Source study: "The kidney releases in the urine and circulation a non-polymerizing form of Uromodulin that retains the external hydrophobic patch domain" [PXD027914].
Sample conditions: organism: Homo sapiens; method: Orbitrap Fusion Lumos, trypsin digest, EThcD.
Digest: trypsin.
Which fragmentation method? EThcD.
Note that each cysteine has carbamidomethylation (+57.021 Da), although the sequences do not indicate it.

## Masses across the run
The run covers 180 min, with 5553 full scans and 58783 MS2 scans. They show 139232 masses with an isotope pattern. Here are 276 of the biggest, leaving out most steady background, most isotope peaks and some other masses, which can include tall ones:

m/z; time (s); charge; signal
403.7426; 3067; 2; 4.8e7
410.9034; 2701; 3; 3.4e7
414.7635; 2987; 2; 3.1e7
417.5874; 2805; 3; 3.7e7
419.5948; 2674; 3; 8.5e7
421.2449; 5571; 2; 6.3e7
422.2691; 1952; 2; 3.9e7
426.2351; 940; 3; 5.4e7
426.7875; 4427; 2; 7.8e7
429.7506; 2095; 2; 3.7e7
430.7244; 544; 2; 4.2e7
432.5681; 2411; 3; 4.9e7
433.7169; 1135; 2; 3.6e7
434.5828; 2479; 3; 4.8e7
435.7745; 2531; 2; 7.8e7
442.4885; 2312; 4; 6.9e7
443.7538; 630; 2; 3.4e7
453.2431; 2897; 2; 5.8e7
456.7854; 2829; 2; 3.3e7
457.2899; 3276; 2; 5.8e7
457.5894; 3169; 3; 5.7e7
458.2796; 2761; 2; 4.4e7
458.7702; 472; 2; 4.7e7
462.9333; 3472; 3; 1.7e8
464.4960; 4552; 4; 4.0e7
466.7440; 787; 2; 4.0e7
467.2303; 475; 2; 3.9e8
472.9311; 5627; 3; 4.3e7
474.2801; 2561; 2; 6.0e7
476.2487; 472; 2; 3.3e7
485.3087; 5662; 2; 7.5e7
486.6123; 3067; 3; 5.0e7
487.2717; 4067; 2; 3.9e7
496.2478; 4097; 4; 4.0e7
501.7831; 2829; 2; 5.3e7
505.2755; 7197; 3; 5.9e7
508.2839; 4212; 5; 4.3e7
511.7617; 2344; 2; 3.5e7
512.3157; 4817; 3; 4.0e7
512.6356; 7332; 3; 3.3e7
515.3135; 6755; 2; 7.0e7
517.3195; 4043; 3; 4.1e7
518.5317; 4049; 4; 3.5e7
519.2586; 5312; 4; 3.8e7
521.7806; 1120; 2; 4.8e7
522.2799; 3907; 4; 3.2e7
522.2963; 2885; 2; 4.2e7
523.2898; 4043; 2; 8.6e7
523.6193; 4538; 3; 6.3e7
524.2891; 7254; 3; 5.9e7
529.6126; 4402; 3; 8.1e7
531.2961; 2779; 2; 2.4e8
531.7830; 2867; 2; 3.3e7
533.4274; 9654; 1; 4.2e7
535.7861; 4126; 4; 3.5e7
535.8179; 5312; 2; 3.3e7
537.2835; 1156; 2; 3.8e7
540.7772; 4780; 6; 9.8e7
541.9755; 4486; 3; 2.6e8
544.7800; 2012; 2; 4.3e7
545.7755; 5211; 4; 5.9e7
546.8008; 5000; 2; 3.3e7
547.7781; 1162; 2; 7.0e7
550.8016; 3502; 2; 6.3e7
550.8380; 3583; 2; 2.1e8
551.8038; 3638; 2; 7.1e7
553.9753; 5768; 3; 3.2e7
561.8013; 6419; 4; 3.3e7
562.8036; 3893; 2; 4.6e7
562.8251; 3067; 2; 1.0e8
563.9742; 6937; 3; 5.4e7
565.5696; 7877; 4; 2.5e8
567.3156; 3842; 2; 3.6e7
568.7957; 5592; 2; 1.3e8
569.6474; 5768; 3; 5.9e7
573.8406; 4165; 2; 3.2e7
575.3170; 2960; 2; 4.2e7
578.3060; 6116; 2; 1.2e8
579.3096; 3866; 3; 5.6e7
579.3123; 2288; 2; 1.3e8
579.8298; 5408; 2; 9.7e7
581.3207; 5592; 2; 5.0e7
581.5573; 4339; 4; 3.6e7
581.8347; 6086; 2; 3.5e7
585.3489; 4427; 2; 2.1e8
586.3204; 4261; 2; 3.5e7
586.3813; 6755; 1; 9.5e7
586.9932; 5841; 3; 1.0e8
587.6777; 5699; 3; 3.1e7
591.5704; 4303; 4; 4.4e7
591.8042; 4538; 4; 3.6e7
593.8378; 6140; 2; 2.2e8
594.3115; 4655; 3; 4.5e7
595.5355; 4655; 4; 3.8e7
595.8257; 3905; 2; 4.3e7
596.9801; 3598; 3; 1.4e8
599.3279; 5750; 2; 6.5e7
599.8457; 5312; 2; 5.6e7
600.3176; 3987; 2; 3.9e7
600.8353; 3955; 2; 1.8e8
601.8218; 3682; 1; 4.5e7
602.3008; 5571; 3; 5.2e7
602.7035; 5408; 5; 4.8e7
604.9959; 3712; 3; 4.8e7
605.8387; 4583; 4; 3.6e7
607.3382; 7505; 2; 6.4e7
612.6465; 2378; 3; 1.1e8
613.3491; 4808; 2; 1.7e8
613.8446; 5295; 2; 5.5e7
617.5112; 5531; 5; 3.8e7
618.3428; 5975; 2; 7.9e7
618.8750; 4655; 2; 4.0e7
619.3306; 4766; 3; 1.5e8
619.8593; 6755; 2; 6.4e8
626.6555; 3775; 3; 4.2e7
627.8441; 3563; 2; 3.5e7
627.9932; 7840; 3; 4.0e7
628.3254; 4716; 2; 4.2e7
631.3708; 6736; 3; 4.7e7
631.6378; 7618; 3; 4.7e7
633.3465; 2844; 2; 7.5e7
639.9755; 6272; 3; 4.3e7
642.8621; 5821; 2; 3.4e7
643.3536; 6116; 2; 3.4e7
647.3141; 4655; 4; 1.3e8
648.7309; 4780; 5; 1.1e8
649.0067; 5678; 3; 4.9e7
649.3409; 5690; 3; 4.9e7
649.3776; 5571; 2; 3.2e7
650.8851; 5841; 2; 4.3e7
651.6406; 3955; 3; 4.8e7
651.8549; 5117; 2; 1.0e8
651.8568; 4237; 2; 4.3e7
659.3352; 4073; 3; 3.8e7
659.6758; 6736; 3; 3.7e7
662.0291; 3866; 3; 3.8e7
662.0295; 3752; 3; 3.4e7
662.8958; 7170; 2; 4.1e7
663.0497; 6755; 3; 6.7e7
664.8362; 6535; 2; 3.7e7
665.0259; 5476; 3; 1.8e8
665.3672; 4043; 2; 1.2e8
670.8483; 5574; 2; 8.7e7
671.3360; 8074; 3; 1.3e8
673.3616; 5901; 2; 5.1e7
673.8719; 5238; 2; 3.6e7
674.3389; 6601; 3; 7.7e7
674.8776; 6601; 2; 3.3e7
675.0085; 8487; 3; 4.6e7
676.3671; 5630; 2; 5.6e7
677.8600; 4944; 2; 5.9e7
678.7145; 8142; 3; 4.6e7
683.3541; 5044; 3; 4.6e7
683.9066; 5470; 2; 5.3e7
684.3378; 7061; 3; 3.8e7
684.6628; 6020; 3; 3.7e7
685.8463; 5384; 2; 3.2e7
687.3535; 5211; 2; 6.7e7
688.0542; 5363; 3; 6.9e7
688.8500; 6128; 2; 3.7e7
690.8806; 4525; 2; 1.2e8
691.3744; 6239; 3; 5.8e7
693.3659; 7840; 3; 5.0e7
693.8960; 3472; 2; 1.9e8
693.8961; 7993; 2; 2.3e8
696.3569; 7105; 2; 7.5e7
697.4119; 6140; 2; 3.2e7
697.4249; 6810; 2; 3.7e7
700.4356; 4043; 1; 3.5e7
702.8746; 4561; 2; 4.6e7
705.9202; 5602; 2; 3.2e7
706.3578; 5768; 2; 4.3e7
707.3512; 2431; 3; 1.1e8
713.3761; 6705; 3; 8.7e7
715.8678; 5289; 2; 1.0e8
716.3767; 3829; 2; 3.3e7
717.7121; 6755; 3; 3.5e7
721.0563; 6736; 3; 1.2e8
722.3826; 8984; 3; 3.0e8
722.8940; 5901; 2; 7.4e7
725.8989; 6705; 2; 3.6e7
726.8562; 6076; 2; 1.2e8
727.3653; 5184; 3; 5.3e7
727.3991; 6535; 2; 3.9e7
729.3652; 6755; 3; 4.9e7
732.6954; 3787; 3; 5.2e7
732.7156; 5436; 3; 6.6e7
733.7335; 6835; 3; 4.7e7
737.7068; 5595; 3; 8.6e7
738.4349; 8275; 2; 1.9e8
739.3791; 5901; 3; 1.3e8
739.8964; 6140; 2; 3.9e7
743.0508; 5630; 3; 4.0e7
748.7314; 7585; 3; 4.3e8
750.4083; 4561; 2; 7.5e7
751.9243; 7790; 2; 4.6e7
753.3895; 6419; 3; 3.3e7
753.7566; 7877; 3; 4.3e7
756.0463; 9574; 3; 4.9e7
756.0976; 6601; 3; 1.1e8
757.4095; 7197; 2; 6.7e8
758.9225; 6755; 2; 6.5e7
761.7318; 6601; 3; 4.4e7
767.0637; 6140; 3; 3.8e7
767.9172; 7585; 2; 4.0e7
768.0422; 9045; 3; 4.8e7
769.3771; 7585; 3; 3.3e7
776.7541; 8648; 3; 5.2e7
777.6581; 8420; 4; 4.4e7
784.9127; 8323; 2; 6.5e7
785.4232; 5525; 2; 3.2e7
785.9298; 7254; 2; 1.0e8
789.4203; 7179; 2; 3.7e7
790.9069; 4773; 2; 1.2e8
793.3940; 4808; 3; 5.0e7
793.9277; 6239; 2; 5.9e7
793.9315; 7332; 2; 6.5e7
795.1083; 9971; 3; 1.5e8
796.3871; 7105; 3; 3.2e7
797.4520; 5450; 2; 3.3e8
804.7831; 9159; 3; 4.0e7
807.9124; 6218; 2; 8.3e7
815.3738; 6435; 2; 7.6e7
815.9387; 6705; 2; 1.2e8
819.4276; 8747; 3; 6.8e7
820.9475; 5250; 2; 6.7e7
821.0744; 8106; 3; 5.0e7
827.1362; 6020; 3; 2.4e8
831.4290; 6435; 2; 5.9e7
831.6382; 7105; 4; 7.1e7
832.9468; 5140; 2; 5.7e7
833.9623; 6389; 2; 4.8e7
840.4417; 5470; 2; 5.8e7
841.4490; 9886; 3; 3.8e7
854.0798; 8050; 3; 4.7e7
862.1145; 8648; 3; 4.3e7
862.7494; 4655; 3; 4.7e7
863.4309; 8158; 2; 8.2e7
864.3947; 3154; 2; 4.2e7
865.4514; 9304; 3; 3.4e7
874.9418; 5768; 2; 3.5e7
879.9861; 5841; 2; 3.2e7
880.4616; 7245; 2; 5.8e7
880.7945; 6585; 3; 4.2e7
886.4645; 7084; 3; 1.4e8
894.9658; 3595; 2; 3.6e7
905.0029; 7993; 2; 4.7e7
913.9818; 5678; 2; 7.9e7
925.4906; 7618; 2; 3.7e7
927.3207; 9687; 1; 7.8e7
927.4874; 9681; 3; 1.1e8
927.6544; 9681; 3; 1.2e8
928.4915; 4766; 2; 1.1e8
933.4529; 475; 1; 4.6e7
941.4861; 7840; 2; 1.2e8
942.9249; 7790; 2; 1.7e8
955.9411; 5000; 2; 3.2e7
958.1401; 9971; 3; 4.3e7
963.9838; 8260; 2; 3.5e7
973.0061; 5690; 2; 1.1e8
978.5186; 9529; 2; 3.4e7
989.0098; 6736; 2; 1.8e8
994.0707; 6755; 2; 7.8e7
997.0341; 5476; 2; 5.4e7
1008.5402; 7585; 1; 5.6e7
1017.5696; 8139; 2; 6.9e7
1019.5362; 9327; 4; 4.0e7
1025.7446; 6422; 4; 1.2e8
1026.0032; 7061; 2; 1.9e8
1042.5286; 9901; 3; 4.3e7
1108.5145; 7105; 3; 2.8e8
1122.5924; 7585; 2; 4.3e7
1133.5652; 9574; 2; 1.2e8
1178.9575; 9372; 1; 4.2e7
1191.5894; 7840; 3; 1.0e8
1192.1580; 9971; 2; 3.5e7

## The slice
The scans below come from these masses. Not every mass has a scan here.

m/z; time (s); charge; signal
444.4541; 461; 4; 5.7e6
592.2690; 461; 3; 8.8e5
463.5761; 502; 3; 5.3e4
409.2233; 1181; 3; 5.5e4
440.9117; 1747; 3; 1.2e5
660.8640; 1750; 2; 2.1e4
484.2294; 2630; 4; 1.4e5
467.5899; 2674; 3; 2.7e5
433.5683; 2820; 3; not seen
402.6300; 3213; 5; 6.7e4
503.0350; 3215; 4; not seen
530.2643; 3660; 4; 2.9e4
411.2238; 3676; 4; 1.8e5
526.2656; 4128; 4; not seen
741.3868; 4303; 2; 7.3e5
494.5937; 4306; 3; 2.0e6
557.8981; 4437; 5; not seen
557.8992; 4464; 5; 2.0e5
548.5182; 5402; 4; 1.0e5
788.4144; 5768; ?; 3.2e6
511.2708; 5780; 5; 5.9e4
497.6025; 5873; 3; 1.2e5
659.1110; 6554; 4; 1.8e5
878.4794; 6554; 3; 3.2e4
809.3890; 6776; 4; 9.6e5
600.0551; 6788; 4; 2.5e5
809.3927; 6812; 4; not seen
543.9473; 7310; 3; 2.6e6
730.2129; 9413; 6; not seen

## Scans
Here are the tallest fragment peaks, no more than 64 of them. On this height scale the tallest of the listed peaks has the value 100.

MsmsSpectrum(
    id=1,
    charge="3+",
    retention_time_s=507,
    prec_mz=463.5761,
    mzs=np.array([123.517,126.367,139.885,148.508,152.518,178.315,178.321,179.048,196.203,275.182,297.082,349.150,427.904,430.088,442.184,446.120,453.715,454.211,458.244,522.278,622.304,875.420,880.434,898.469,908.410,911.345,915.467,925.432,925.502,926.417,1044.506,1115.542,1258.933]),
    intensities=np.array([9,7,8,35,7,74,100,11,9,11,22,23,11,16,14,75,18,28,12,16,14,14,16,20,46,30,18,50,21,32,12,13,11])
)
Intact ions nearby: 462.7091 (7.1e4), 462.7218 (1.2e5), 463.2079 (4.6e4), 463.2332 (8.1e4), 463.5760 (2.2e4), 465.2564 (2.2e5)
Assignments: z8 = 915.47, z9 = 1044.51, z10 = 1115.54, c2 = 275.18, c8 = 875.42
Shortlist:
1. TRAEAEAELRDK: 90%

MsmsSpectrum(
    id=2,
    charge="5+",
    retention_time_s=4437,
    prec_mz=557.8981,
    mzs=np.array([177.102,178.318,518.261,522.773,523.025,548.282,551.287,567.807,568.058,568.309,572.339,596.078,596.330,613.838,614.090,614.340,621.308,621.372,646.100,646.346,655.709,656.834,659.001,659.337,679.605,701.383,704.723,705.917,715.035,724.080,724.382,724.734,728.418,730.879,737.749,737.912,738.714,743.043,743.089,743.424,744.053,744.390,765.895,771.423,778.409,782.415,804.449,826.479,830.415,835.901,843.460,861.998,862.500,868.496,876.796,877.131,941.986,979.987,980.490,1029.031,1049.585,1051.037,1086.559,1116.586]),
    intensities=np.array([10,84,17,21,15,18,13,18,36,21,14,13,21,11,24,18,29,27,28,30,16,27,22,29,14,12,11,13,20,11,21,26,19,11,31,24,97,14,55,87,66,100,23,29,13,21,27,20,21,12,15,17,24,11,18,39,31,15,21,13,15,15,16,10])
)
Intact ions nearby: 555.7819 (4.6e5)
Assignments: none made
Shortlist: no confident match

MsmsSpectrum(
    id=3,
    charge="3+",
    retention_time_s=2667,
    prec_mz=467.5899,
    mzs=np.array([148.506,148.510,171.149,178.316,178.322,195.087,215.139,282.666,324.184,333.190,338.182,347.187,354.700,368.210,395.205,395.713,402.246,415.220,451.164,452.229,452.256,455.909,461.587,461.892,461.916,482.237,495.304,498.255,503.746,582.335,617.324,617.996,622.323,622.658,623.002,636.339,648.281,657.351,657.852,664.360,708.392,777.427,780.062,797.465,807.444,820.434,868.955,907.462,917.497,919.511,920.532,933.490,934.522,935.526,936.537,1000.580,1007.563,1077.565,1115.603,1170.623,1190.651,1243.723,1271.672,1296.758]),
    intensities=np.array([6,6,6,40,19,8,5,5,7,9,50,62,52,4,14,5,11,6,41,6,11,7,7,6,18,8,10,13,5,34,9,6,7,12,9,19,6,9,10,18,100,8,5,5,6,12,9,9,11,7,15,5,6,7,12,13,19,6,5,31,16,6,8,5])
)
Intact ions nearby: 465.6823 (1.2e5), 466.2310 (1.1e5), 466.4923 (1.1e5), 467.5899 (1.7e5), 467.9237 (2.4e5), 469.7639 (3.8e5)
Assignments: y4 = 498.26, y6 = 708.39, y6++ = 354.70, z3 = 395.21, z4 = 482.24, z7 = 820.43, z8 = 907.46, z10 = 1077.57, z11 = 1190.65, z12++ = 664.36, b2 = 195.09, b7++ = 347.19, b8++ = 395.71, b9++ = 452.26, c5 = 495.30, c6 = 582.34, c8 = 807.44, c9 = 920.53, c10 = 1007.56, c11 = 1170.62, c12 = 1271.67, c12++ = 636.34, b7-H2O++ = 338.18, parent-H2O+++ = 461.59, parent-NH3+++ = 461.92
Shortlist:
1. GHLLGSQPLSYTK: 99%

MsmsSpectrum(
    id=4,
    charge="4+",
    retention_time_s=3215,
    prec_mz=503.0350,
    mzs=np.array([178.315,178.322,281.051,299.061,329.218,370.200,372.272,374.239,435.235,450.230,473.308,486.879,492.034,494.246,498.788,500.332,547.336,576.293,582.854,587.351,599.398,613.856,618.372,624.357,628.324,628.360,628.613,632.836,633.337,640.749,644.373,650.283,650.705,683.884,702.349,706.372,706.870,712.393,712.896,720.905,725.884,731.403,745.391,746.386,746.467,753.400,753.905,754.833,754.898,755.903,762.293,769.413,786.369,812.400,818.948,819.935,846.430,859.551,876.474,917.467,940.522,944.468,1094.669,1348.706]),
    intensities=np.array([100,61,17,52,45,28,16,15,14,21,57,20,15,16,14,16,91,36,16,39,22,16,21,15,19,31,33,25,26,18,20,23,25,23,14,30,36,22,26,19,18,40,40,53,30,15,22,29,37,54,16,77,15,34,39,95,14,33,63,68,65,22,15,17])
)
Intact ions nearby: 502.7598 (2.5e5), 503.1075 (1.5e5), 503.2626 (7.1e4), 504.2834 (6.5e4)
Assignments: z3 = 372.27, z4 = 500.33, z5 = 599.40, z6 = 746.47, z7 = 859.55, z9++ = 547.34, z10++ = 582.85, z12++ = 683.88, z13++ = 712.39, z14++ = 769.41, z15++ = 818.95, c3 = 374.24, c4 = 473.31, c5 = 587.35, c6 = 644.37, c7 = 731.40, c8 = 846.43, c9 = 917.47, c11++ = 576.29, c12++ = 632.84, c13++ = 706.37, c14++ = 755.90, c15++ = 819.94, c16++ = 876.47, c17++ = 940.52, z9+H = 1094.67, a3 = 329.22, c12++ M+1 = 633.34, c13++ M+1 = 706.87, z13++ M+1 = 712.90
Shortlist:
1. KIDVNGSDAHPLFVQLKK: 99%

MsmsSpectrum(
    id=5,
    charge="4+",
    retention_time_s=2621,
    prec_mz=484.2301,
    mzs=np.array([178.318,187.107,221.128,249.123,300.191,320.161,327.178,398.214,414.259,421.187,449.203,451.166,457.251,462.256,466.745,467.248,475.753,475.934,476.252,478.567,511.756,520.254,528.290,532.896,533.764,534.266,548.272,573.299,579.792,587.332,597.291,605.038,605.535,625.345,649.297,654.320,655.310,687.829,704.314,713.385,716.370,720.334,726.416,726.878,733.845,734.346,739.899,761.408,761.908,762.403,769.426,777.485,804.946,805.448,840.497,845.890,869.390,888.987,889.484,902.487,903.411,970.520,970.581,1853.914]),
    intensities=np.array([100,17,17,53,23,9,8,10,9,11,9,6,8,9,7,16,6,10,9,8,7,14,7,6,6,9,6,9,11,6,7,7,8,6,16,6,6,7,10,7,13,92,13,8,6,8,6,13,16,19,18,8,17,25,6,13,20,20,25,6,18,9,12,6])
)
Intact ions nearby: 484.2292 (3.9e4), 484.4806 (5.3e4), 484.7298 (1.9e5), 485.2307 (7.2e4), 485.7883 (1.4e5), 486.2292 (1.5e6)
Assignments: y3 = 398.21, y11++ = 687.83, z5 = 655.31, z9++ = 533.76, c4 = 462.26, c7 = 869.39, c10++ = 597.29, c12++ = 733.85, c14++ = 845.89, c12++ M+1 = 734.35
Shortlist:
1. HIGHDYENPLSWSHNK: 90%
Probable second peptide in the scan: TFAEVMDR/2 at m/z 484.73, with b2 = 249.12, b3 = 320.16, y3 = 421.19, b4 = 449.20, y4 = 520.25, b5 = 548.27, y5 = 649.30, y6 = 720.33

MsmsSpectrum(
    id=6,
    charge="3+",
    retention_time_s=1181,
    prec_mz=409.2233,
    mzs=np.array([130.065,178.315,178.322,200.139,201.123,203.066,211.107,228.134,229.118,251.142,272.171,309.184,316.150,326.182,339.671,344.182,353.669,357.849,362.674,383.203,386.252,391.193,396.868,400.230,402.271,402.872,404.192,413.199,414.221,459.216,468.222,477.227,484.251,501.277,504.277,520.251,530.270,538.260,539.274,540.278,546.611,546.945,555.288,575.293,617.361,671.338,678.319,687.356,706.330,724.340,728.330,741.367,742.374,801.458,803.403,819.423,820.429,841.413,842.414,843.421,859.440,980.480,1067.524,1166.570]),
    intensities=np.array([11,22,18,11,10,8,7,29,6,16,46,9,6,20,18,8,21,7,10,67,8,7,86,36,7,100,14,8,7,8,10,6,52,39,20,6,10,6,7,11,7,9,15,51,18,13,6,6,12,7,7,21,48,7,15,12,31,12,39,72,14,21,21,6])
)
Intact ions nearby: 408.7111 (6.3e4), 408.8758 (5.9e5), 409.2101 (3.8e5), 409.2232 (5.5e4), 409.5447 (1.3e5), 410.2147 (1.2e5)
Assignments: y4 = 402.27, z4 = 386.25, b11++ = 540.28, c7 = 728.33, c8 = 841.41
Shortlist:
1. GSTHAEQLAALK: 85%

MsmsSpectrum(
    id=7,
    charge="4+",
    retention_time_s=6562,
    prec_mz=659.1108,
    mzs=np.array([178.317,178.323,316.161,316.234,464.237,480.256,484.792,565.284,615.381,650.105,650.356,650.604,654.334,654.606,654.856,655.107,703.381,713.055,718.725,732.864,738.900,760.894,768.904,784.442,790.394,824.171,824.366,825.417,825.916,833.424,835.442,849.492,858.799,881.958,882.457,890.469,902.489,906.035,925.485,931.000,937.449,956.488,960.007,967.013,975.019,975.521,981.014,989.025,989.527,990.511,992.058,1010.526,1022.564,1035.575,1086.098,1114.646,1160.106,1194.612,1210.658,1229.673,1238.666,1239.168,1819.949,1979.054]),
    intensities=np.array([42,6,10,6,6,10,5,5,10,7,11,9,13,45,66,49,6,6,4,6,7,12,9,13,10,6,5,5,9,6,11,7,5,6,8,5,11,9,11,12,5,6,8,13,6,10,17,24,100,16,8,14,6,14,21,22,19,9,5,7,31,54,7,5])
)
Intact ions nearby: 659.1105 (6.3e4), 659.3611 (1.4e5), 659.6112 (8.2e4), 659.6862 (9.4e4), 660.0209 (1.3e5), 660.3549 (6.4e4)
Assignments: y4 = 480.26, y14++ = 768.90, y15++ = 833.42, y17++ = 925.49, y18++ = 975.02, z4 = 464.24, z5 = 565.28, z8 = 824.37, z9 = 937.45, z13++ = 703.38, z14++ = 760.89, z15++ = 825.42, z16++ = 881.96, z18++ = 967.01, z19++ = 1010.53, z22++ = 1160.11, z24+++ = 835.44, b10++ = 484.79, b21+++ = 718.73, c3 = 316.23, c6 = 615.38, c11 = 1114.65, c12 = 1229.67, c16++ = 849.49, c17++ = 906.04, c19++ = 992.06, c20++ = 1035.58, c21++ = 1086.10, c24++ = 1238.67, y3-NH3 = 316.16, parent-H2O++++ = 654.61, parent-H2O++++ M+1 = 654.86, parent-H2O++++ M+2 = 655.11, z16++ M+1 = 882.46, y18++ M+1 = 975.52, c24++ M+1 = 1239.17
Shortlist:
1. LKGTPTSVALEDLNLKLDGSTFTGR: 99%

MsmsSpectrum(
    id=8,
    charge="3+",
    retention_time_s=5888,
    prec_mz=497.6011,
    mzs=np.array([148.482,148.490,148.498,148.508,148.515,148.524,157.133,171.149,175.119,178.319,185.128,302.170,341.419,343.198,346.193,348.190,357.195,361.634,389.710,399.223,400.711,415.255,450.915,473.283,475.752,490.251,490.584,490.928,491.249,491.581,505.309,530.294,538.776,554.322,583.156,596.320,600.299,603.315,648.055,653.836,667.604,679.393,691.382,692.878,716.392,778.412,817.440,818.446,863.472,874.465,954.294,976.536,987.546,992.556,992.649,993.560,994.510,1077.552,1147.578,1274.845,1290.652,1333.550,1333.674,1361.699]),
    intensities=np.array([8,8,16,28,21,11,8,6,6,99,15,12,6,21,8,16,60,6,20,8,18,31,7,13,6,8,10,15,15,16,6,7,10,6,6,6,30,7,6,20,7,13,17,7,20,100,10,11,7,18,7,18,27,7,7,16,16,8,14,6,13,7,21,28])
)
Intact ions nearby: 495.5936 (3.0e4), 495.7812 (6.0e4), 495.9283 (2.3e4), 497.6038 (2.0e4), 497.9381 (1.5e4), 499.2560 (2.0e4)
Assignments: y6 = 691.38, y6++ = 346.19, y7 = 778.41, y7++ = 389.71, y11++ = 596.32, y12++ = 653.84, z10++ = 538.78, z12 = 1290.65, b2 = 185.13, b4 = 399.22, b6 = 600.30, c5 = 530.29, c8 = 817.44, c9 = 874.47, c10 = 987.55, c11 = 1147.58, c13 = 1361.70, z10+H = 1077.55, a2 = 157.13
Shortlist:
1. AIDVNSISGICLTK: 50%
2. AIDVNSISGLCLTK: 50%
Leucine and isoleucine cannot be told apart here.

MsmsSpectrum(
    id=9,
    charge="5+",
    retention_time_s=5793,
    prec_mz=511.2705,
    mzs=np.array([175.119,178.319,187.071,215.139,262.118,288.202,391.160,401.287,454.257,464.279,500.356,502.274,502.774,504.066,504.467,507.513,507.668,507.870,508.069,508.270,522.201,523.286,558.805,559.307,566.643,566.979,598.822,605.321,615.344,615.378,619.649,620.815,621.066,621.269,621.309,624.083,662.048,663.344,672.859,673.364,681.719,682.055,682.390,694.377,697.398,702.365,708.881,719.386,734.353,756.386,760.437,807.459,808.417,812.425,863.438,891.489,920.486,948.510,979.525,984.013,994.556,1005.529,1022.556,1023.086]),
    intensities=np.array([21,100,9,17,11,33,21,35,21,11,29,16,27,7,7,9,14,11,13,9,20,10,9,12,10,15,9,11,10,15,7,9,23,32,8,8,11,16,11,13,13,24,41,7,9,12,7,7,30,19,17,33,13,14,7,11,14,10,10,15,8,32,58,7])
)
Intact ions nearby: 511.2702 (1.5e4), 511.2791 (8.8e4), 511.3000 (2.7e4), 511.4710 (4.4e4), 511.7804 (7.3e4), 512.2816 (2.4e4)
Assignments: z15+++ = 619.65, c7 = 697.40, c8 = 812.43, c11++ = 598.82, c12++ = 663.34, c16++ = 863.44, c18++ = 984.01, c20+++ = 756.39, c21+++ = 808.42, parent-H2O^5 = 507.67, parent-H2O^5 M+1 = 507.87, parent-H2O^5 M+2 = 508.07, parent-H2O^5 M+3 = 508.27
Shortlist:
1. GSTHLALDDIRESIAELQHYRK: 45%
Probable second peptide in the scan: GGFEMVLLR/2 at m/z 511.28, with y1 = 175.12, b3 = 262.12, y2 = 288.20, b4 = 391.16, y3 = 401.29, y4 = 500.36, b5 = 522.20, b6 = 621.27, b7 = 734.35, y6 = 760.44

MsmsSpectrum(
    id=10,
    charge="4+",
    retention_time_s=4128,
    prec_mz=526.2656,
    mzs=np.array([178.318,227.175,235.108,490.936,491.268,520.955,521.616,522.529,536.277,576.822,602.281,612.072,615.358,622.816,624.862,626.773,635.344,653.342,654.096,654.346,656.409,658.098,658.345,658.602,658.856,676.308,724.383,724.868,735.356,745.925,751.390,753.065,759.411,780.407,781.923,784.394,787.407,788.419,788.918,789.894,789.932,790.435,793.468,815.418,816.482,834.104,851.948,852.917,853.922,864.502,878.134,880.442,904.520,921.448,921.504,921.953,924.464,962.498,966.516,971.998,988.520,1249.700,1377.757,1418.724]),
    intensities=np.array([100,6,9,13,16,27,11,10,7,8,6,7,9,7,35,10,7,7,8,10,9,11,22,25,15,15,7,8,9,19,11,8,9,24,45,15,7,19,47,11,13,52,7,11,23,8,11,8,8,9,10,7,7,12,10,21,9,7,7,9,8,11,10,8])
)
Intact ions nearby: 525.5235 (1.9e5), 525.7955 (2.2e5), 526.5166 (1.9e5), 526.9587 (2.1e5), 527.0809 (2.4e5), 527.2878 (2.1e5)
Assignments: z4 = 602.28, z13++ = 784.39, z14++ = 852.92, z15++ = 921.45, c4 = 536.28, c5 = 635.34, c8 = 904.52, c10++ = 576.82, c13++ = 751.39, c14++ = 815.42, z15++ M+1 = 921.95
Shortlist:
1. MIHHVVGLFTHPDQEWR: 90%

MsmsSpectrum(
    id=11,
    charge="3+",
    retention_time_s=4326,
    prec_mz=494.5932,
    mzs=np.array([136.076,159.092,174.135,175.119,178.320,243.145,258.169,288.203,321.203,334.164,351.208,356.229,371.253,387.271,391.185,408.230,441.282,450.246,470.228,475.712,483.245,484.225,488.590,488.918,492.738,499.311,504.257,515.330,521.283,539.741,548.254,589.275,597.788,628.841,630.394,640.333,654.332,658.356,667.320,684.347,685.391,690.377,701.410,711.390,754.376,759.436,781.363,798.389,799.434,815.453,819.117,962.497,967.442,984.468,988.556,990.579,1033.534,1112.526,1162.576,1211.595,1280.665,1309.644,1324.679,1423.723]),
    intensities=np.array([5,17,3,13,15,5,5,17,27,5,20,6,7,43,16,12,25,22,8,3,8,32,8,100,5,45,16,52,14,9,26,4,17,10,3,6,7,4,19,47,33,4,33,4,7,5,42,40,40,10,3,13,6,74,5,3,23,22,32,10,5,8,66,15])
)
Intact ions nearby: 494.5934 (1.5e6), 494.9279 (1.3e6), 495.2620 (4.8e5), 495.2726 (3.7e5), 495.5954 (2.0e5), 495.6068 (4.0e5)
Assignments: y1 = 175.12, y2 = 288.20, y3 = 387.27, y4 = 515.33, y4++ = 258.17, y5 = 701.41, y5++ = 351.21, y6 = 815.45, y6++ = 408.23, z3 = 371.25, z4 = 499.31, z5 = 685.39, z6 = 799.43, z7 = 962.50, z8 = 1033.53, z9 = 1162.58, z10 = 1309.64, b4 = 504.26, b5 = 667.32, b5++ = 334.16, b6 = 781.36, b6++ = 391.19, b7 = 967.44, b7++ = 484.23, b8++ = 548.25, b9++ = 597.79, b10++ = 654.33, c1 = 174.14, c2 = 321.20, c3 = 450.25, c4 = 521.28, c5 = 684.35, c6 = 798.39, c7 = 984.47, c7++ = 492.74, c8 = 1112.53, c9 = 1211.60, c10 = 1324.68, b7-NH3++ = 475.71, b8-NH3++ = 539.74, b9-NH3++ = 589.28, parent-H2O+++ = 488.59, parent-NH3+++ = 488.92, immonium Y = 136.08, immonium W = 159.09
Shortlist:
1. RFEAYNWQVIR: 99%

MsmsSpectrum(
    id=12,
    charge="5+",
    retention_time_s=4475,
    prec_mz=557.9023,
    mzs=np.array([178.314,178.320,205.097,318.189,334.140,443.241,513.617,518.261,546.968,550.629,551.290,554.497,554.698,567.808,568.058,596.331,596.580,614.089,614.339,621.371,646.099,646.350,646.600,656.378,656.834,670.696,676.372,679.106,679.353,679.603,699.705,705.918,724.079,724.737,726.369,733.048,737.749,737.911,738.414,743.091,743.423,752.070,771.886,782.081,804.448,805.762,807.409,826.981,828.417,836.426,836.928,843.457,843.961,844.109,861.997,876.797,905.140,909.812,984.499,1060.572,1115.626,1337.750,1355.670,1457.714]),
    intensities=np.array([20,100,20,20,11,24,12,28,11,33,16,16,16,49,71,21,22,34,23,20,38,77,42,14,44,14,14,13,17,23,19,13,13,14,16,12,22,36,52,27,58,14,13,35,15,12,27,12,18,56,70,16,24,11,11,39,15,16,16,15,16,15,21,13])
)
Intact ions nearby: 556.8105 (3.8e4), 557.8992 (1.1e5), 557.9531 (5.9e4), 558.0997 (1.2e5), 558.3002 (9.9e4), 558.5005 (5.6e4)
Assignments: y5 = 596.33, z10++ = 551.29, z12++ = 656.83, b2 = 205.10, b3 = 334.14, b5 = 518.26, c13 = 1337.75, c14++ = 737.91, c16++ = 843.46, c20++ = 1060.57, c22+++ = 782.08, c23+++ = 805.76, c25+++ = 876.80, parent-NH3^5 = 554.50, parent-NH3^5 M+1 = 554.70, c14++ M+1 = 738.41, c16++ M+1 = 843.96
Shortlist:
1. GFEALGVSLVIHPHNPHVPTSHANVR: 50%

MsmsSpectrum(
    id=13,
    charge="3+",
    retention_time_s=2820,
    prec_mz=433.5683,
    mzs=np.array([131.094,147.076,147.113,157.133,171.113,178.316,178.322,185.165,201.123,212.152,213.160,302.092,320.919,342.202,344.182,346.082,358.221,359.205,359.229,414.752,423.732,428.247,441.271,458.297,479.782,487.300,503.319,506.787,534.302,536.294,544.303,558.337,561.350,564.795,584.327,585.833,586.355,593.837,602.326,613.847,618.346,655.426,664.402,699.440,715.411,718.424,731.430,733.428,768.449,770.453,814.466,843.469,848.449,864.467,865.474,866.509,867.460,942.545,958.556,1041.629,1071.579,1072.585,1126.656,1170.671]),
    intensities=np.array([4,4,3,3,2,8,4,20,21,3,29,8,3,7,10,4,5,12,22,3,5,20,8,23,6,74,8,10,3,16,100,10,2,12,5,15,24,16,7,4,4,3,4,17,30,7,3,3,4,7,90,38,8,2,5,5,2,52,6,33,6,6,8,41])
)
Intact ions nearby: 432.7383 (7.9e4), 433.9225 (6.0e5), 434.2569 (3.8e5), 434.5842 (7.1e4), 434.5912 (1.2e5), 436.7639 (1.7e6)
Assignments: none made
Shortlist: no reliable match

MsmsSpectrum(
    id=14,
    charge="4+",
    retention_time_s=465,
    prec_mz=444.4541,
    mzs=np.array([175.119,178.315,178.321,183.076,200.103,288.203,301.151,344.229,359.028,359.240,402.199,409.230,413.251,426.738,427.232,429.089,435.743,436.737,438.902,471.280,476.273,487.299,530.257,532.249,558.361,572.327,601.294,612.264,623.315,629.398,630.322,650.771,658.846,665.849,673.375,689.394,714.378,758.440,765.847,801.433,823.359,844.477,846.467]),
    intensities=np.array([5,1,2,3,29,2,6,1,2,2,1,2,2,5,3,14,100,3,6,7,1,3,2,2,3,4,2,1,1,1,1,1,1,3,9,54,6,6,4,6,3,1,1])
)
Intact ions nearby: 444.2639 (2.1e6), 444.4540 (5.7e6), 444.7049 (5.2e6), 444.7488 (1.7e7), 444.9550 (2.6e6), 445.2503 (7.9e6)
Assignments: z11++ = 650.77, c4 = 476.27, c9++ = 532.25, c10++ = 612.26, c13++ = 765.85, c14++ = 823.36, y3-H2O = 301.15
Shortlist:
1. LHAHDETNQCHIGDK: 90%

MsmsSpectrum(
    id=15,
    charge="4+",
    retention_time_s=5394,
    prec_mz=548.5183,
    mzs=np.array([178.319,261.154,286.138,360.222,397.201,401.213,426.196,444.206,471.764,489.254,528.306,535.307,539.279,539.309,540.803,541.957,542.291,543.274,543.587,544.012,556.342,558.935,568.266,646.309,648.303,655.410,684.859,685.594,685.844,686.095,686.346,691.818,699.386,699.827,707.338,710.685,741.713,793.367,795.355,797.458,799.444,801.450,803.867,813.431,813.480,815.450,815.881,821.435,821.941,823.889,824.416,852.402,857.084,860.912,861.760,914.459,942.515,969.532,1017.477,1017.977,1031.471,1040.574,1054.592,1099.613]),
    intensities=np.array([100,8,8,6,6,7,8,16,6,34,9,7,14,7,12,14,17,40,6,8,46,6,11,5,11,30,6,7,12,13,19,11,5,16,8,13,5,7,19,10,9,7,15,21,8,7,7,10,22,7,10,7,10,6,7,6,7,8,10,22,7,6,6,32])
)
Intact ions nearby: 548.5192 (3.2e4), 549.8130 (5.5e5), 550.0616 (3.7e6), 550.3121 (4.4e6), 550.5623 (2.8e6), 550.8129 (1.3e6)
Assignments: y4 = 489.25, y12++ = 699.83, z11++ = 648.30, z12++ = 691.82, z17++ = 1031.47, b6++ = 397.20, b13++ = 795.36, b14+++ = 568.27, c11++ = 646.31, c13++ = 803.87, c17++ = 1017.48, parent-H2O++++ = 544.01, c17++ M+1 = 1017.98
Shortlist:
1. LHEQVWSEGHAEWLGAWR: 90%

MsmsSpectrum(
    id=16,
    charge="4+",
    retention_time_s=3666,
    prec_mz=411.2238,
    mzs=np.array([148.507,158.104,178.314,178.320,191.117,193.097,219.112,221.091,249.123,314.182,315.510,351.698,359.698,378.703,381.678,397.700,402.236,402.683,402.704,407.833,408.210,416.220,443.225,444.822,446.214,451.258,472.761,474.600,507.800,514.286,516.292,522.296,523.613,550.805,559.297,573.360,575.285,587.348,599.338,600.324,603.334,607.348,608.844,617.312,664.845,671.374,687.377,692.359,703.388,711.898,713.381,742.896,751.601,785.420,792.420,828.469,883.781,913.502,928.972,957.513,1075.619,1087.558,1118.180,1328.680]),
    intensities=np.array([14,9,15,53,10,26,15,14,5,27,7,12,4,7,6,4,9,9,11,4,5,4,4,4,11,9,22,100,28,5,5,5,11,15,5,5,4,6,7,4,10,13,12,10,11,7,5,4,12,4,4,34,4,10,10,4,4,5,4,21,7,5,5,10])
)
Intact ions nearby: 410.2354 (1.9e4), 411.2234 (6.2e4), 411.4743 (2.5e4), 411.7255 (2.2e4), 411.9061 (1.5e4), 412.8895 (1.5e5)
Assignments: y5++ = 351.70, y6++ = 416.22, y7++ = 472.76, y7+++ = 315.51, y8++ = 522.30, y9++ = 550.81, y10++ = 607.35, y12+++ = 474.60, z2++ = 158.10, z6++ = 408.21, z8++ = 514.29, z10++ = 599.34, z12++ = 703.39, z13+++ = 523.61, b2 = 221.09, c4 = 446.21, c5 = 559.30, c8 = 828.47, c9 = 957.51, c11++ = 600.32, c12 = 1328.68, c12++ = 664.85, c13++ = 742.90, z5+H = 687.38, a2 = 193.10
Shortlist:
1. GYAHIGVIEEIERR: 50%
2. GYAHIGVIEELERR: 50%
Leucine and isoleucine cannot be told apart here.

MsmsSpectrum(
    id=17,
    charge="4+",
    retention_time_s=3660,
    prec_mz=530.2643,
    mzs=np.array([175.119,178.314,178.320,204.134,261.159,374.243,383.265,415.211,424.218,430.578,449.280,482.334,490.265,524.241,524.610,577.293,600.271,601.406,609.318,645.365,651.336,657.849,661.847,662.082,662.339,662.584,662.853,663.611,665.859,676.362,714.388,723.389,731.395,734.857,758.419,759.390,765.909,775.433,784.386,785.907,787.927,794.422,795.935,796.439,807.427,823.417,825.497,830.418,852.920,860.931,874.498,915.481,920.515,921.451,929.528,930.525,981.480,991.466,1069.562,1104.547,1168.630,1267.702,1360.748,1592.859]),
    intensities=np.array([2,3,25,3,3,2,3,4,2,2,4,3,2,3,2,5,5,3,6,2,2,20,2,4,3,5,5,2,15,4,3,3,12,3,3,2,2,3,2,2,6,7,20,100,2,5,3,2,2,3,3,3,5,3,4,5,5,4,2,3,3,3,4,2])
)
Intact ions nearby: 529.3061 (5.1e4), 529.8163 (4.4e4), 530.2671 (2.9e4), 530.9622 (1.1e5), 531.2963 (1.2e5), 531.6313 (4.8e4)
Compared with scan 10, the neutral mass is about 15.99 Da heavier. Recurring here: scan 10's z13++, z14++ and z15++. Moved by the same mass, divided by the ion's charge: scan 10's c5 to 651.34, c8 to 920.52, c13++ to 759.39, c14++ to 823.42.
Assignments: y1 = 175.12, y14++ = 860.93, z9++ = 600.27, z12++ = 734.86, z13++ = 784.39, z14++ = 852.92, z15++ = 921.45, c3 = 415.21, c5 = 651.34, c7 = 807.43, c8 = 920.52, c10 = 1168.63, c13++ = 759.39, c14++ = 823.42
Shortlist:
1. M[Oxidation]IHHVVGLFTHPDQEWR: 90%

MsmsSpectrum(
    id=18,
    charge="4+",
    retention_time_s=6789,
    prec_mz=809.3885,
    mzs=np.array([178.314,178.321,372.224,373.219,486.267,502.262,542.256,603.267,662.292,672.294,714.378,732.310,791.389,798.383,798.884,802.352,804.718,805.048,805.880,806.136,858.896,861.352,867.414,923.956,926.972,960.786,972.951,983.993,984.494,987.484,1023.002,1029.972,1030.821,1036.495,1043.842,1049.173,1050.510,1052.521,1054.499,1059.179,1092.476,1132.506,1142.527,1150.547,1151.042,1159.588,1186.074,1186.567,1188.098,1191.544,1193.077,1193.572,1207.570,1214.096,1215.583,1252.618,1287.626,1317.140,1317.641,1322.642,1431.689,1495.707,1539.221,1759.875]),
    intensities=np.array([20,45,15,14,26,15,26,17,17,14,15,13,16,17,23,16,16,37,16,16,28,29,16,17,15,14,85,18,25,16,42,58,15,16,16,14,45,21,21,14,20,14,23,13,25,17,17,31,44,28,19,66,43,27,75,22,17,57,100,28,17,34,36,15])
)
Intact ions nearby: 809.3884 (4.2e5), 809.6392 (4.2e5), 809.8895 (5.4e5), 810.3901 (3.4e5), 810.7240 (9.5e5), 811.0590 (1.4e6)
Assignments: y21+++ = 791.39, z5 = 603.27, z6 = 732.31, z7 = 861.35, z10 = 1132.51, z14++ = 798.38, z17++ = 987.48, z18++ = 1023.00, z22++ = 1214.10, z23++ = 1287.63, z27+++ = 1030.82, z28+++ = 1054.50, c4 = 373.22, c5 = 502.26, c6 = 662.29, c10 = 1092.48, c11 = 1191.54, c17++ = 926.97, c18++ = 983.99, c19++ = 1052.52, c21++ = 1159.59, c22++ = 1188.10, c23++ = 1252.62, c24++ = 1317.14, c27++ = 1495.71, c28++ = 1539.22, z14++ M+1 = 798.88, c18++ M+1 = 984.49, c24++ M+1 = 1317.64
Shortlist:
1. GAQVECFAPDVAQLHVINHLTGEEMPESR: 99%

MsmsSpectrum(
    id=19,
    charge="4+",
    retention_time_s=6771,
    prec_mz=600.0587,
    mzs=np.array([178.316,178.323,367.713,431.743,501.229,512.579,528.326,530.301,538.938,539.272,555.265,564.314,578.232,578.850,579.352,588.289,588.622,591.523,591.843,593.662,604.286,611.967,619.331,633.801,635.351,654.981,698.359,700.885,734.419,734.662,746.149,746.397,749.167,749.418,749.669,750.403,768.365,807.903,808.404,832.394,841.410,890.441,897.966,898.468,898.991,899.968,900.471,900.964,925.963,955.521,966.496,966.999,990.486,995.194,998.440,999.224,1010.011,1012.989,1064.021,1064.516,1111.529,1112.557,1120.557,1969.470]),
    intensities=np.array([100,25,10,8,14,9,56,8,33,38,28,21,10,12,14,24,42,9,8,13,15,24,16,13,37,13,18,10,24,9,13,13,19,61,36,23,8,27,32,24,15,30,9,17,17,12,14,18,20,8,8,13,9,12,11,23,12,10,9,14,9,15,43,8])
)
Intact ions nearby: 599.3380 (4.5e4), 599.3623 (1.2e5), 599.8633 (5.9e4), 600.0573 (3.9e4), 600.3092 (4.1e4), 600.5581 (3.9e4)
Assignments: y4 = 564.31, y5 = 635.35, y6 = 734.42, y6++ = 367.71, y7++ = 431.74, z5 = 619.33, z13++ = 700.89, z16++ = 897.97, z17++ = 966.50, z18++ = 1010.01, b15++ = 768.37, b15+++ = 512.58, b16++ = 832.39, b16+++ = 555.27, b17+++ = 588.29, b18+++ = 611.97, b19+++ = 654.98, c6 = 604.29, c9 = 998.44, c10 = 1111.53, c17++ = 890.44, c18++ = 925.96, c19++ = 990.49, c20++ = 1064.02, c21++ = 1120.56, b17+++ M+1 = 588.62, z16++ M+1 = 898.47, z17++ M+1 = 967.00, c20++ M+1 = 1064.52
Shortlist:
1. ASGFSHEQHLEAAAVQVAEFLR: 90%

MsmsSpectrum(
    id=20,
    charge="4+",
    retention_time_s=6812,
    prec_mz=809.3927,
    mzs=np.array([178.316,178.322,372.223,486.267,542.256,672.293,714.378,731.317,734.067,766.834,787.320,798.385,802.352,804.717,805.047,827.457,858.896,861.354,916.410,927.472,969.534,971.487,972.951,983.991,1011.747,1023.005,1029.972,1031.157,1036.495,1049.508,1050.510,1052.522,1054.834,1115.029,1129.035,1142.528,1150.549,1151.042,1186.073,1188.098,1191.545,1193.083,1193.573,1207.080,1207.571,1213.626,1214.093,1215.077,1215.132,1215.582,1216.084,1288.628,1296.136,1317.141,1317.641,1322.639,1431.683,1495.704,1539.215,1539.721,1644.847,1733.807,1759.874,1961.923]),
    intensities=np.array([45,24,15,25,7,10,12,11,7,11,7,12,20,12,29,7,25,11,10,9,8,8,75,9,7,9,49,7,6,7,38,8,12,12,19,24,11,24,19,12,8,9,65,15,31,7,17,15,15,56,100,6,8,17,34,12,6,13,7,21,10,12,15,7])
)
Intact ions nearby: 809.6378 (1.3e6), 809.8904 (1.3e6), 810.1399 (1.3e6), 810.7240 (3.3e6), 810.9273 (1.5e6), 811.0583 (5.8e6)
The same precursor as scan 18 and at about the same time. Recurring here: scan 18's c22++, c24++, c27++, c28++, z7, z14++, z18++ and z22++.
Assignments: z7 = 861.35, z14++ = 798.39, z18++ = 1023.01, z22++ = 1214.09, c11 = 1191.55, c18++ = 983.99, c19++ = 1052.52, c22++ = 1188.10, c24++ = 1317.14, c27++ = 1495.70, c28++ = 1539.22, c24++ M+1 = 1317.64, c28++ M+1 = 1539.72
Shortlist:
1. GAQVECFAPDVAQLHVINHLTGEEMPESR: 90%

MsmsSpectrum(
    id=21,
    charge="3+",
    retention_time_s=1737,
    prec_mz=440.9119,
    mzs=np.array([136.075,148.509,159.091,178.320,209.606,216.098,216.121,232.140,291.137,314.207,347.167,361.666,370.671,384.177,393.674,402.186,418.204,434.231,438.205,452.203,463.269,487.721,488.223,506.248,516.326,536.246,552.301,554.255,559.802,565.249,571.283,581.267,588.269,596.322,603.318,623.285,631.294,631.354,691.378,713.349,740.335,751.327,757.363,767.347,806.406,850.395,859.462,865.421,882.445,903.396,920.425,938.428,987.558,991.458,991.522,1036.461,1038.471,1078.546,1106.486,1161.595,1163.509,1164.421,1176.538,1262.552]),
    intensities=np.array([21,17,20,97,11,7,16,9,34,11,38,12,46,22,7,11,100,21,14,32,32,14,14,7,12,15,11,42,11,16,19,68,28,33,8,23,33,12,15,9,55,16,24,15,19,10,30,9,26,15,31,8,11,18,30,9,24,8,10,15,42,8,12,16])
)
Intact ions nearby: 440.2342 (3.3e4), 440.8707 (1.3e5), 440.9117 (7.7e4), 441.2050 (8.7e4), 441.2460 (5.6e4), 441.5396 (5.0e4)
Assignments: z5 = 516.33, z6 = 631.35, z8 = 859.46, z9 = 987.56, z10++ = 559.80, z11++ = 603.32, c4 = 463.27, c4++ = 232.14, c6 = 691.38, c7 = 806.41, c9 = 991.52, c10 = 1078.55, c11++ = 596.32
Shortlist:
1. VSMKDIDKGSLK: 99%

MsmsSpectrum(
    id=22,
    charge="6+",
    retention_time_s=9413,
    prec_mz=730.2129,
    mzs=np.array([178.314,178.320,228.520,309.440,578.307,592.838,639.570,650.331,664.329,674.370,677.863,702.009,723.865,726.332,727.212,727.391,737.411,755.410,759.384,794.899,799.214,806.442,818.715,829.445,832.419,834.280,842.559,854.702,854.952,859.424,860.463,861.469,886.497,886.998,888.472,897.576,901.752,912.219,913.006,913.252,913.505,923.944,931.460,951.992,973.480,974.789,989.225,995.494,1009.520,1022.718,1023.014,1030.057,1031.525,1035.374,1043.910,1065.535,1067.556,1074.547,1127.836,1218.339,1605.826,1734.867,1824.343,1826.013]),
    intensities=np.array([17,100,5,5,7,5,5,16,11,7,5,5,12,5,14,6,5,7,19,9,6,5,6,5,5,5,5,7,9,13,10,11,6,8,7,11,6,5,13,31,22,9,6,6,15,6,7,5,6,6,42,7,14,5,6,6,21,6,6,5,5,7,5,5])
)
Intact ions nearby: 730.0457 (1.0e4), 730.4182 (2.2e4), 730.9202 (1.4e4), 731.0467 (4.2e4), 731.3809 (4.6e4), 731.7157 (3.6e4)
Assignments: none made
Shortlist: unassigned

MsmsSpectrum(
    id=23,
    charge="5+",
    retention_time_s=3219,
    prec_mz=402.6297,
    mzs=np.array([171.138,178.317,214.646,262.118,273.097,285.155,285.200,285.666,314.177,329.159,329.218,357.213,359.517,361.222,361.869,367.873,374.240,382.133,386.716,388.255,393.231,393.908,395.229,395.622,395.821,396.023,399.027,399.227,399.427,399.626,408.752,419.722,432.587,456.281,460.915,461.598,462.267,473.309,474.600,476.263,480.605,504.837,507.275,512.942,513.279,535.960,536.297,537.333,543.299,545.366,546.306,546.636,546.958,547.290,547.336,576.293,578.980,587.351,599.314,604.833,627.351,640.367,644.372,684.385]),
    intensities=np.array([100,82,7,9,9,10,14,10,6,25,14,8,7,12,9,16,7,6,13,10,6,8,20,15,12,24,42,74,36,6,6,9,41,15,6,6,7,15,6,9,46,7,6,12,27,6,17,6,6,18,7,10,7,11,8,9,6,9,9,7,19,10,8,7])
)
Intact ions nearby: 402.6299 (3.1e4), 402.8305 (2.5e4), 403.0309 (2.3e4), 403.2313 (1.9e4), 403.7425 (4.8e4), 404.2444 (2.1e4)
The same neutral mass as scan 4, in a different charge state and at about the same time. Shared peaks include that scan's c3, c4, c5, c6, c11++ and z9++.
Assignments: y11+++ = 432.59, y12+++ = 461.60, y13+++ = 480.61, z9++ = 547.34, z11++ = 640.37, z14+++ = 513.28, z15+++ = 546.31, b3 = 357.21, b4 = 456.28, b5++ = 285.67, b6 = 627.35, b6++ = 314.18, b16+++ = 578.98, c3 = 374.24, c4 = 473.31, c5 = 587.35, c6 = 644.37, c11++ = 576.29, c15+++ = 546.96, a3 = 329.22, parent-H2O^5 = 399.03, parent-NH3^5 = 399.23, parent-NH3^5 M+1 = 399.43, parent-NH3^5 M+2 = 399.63, z15+++ M+1 = 546.64, c15+++ M+1 = 547.29
Shortlist:
1. KIDVNGSDAHPLFVQLKK: 80%

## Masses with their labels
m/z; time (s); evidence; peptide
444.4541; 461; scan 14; LHAHDETNQCHIGDK
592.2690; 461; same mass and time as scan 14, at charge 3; LHAHDETNQCHIGDK
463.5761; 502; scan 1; TRAEAEAELRDK
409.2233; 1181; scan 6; GSTHAEQLAALK
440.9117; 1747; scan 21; VSMKDIDKGSLK
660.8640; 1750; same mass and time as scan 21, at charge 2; VSMKDIDKGSLK
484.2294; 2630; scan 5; HIGHDYENPLSWSHNK
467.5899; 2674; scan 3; GHLLGSQPLSYTK
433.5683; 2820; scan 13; unknown
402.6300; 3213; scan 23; KIDVNGSDAHPLFVQLKK (uncertain)
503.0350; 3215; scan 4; KIDVNGSDAHPLFVQLKK
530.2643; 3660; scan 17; M[Oxidation]IHHVVGLFTHPDQEWR
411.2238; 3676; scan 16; GYAHIGVIEEIERR (I or L uncertain)
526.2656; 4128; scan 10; MIHHVVGLFTHPDQEWR
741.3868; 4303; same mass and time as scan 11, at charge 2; RFEAYNWQVIR
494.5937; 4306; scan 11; RFEAYNWQVIR
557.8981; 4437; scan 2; unknown
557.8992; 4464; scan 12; GFEALGVSLVIHPHNPHVPTSHANVR (only a guess)
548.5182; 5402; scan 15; LHEQVWSEGHAEWLGAWR
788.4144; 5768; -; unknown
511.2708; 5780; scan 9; GSTHLALDDIRESIAELQHYRK (only a guess)
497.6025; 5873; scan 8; AIDVNSISGICLTK (I or L uncertain)
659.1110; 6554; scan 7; LKGTPTSVALEDLNLKLDGSTFTGR
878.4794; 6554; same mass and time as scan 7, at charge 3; LKGTPTSVALEDLNLKLDGSTFTGR
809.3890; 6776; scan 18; GAQVECFAPDVAQLHVINHLTGEEMPESR
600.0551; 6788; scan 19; ASGFSHEQHLEAAAVQVAEFLR
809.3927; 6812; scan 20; GAQVECFAPDVAQLHVINHLTGEEMPESR
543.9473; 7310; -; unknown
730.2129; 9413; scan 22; unknown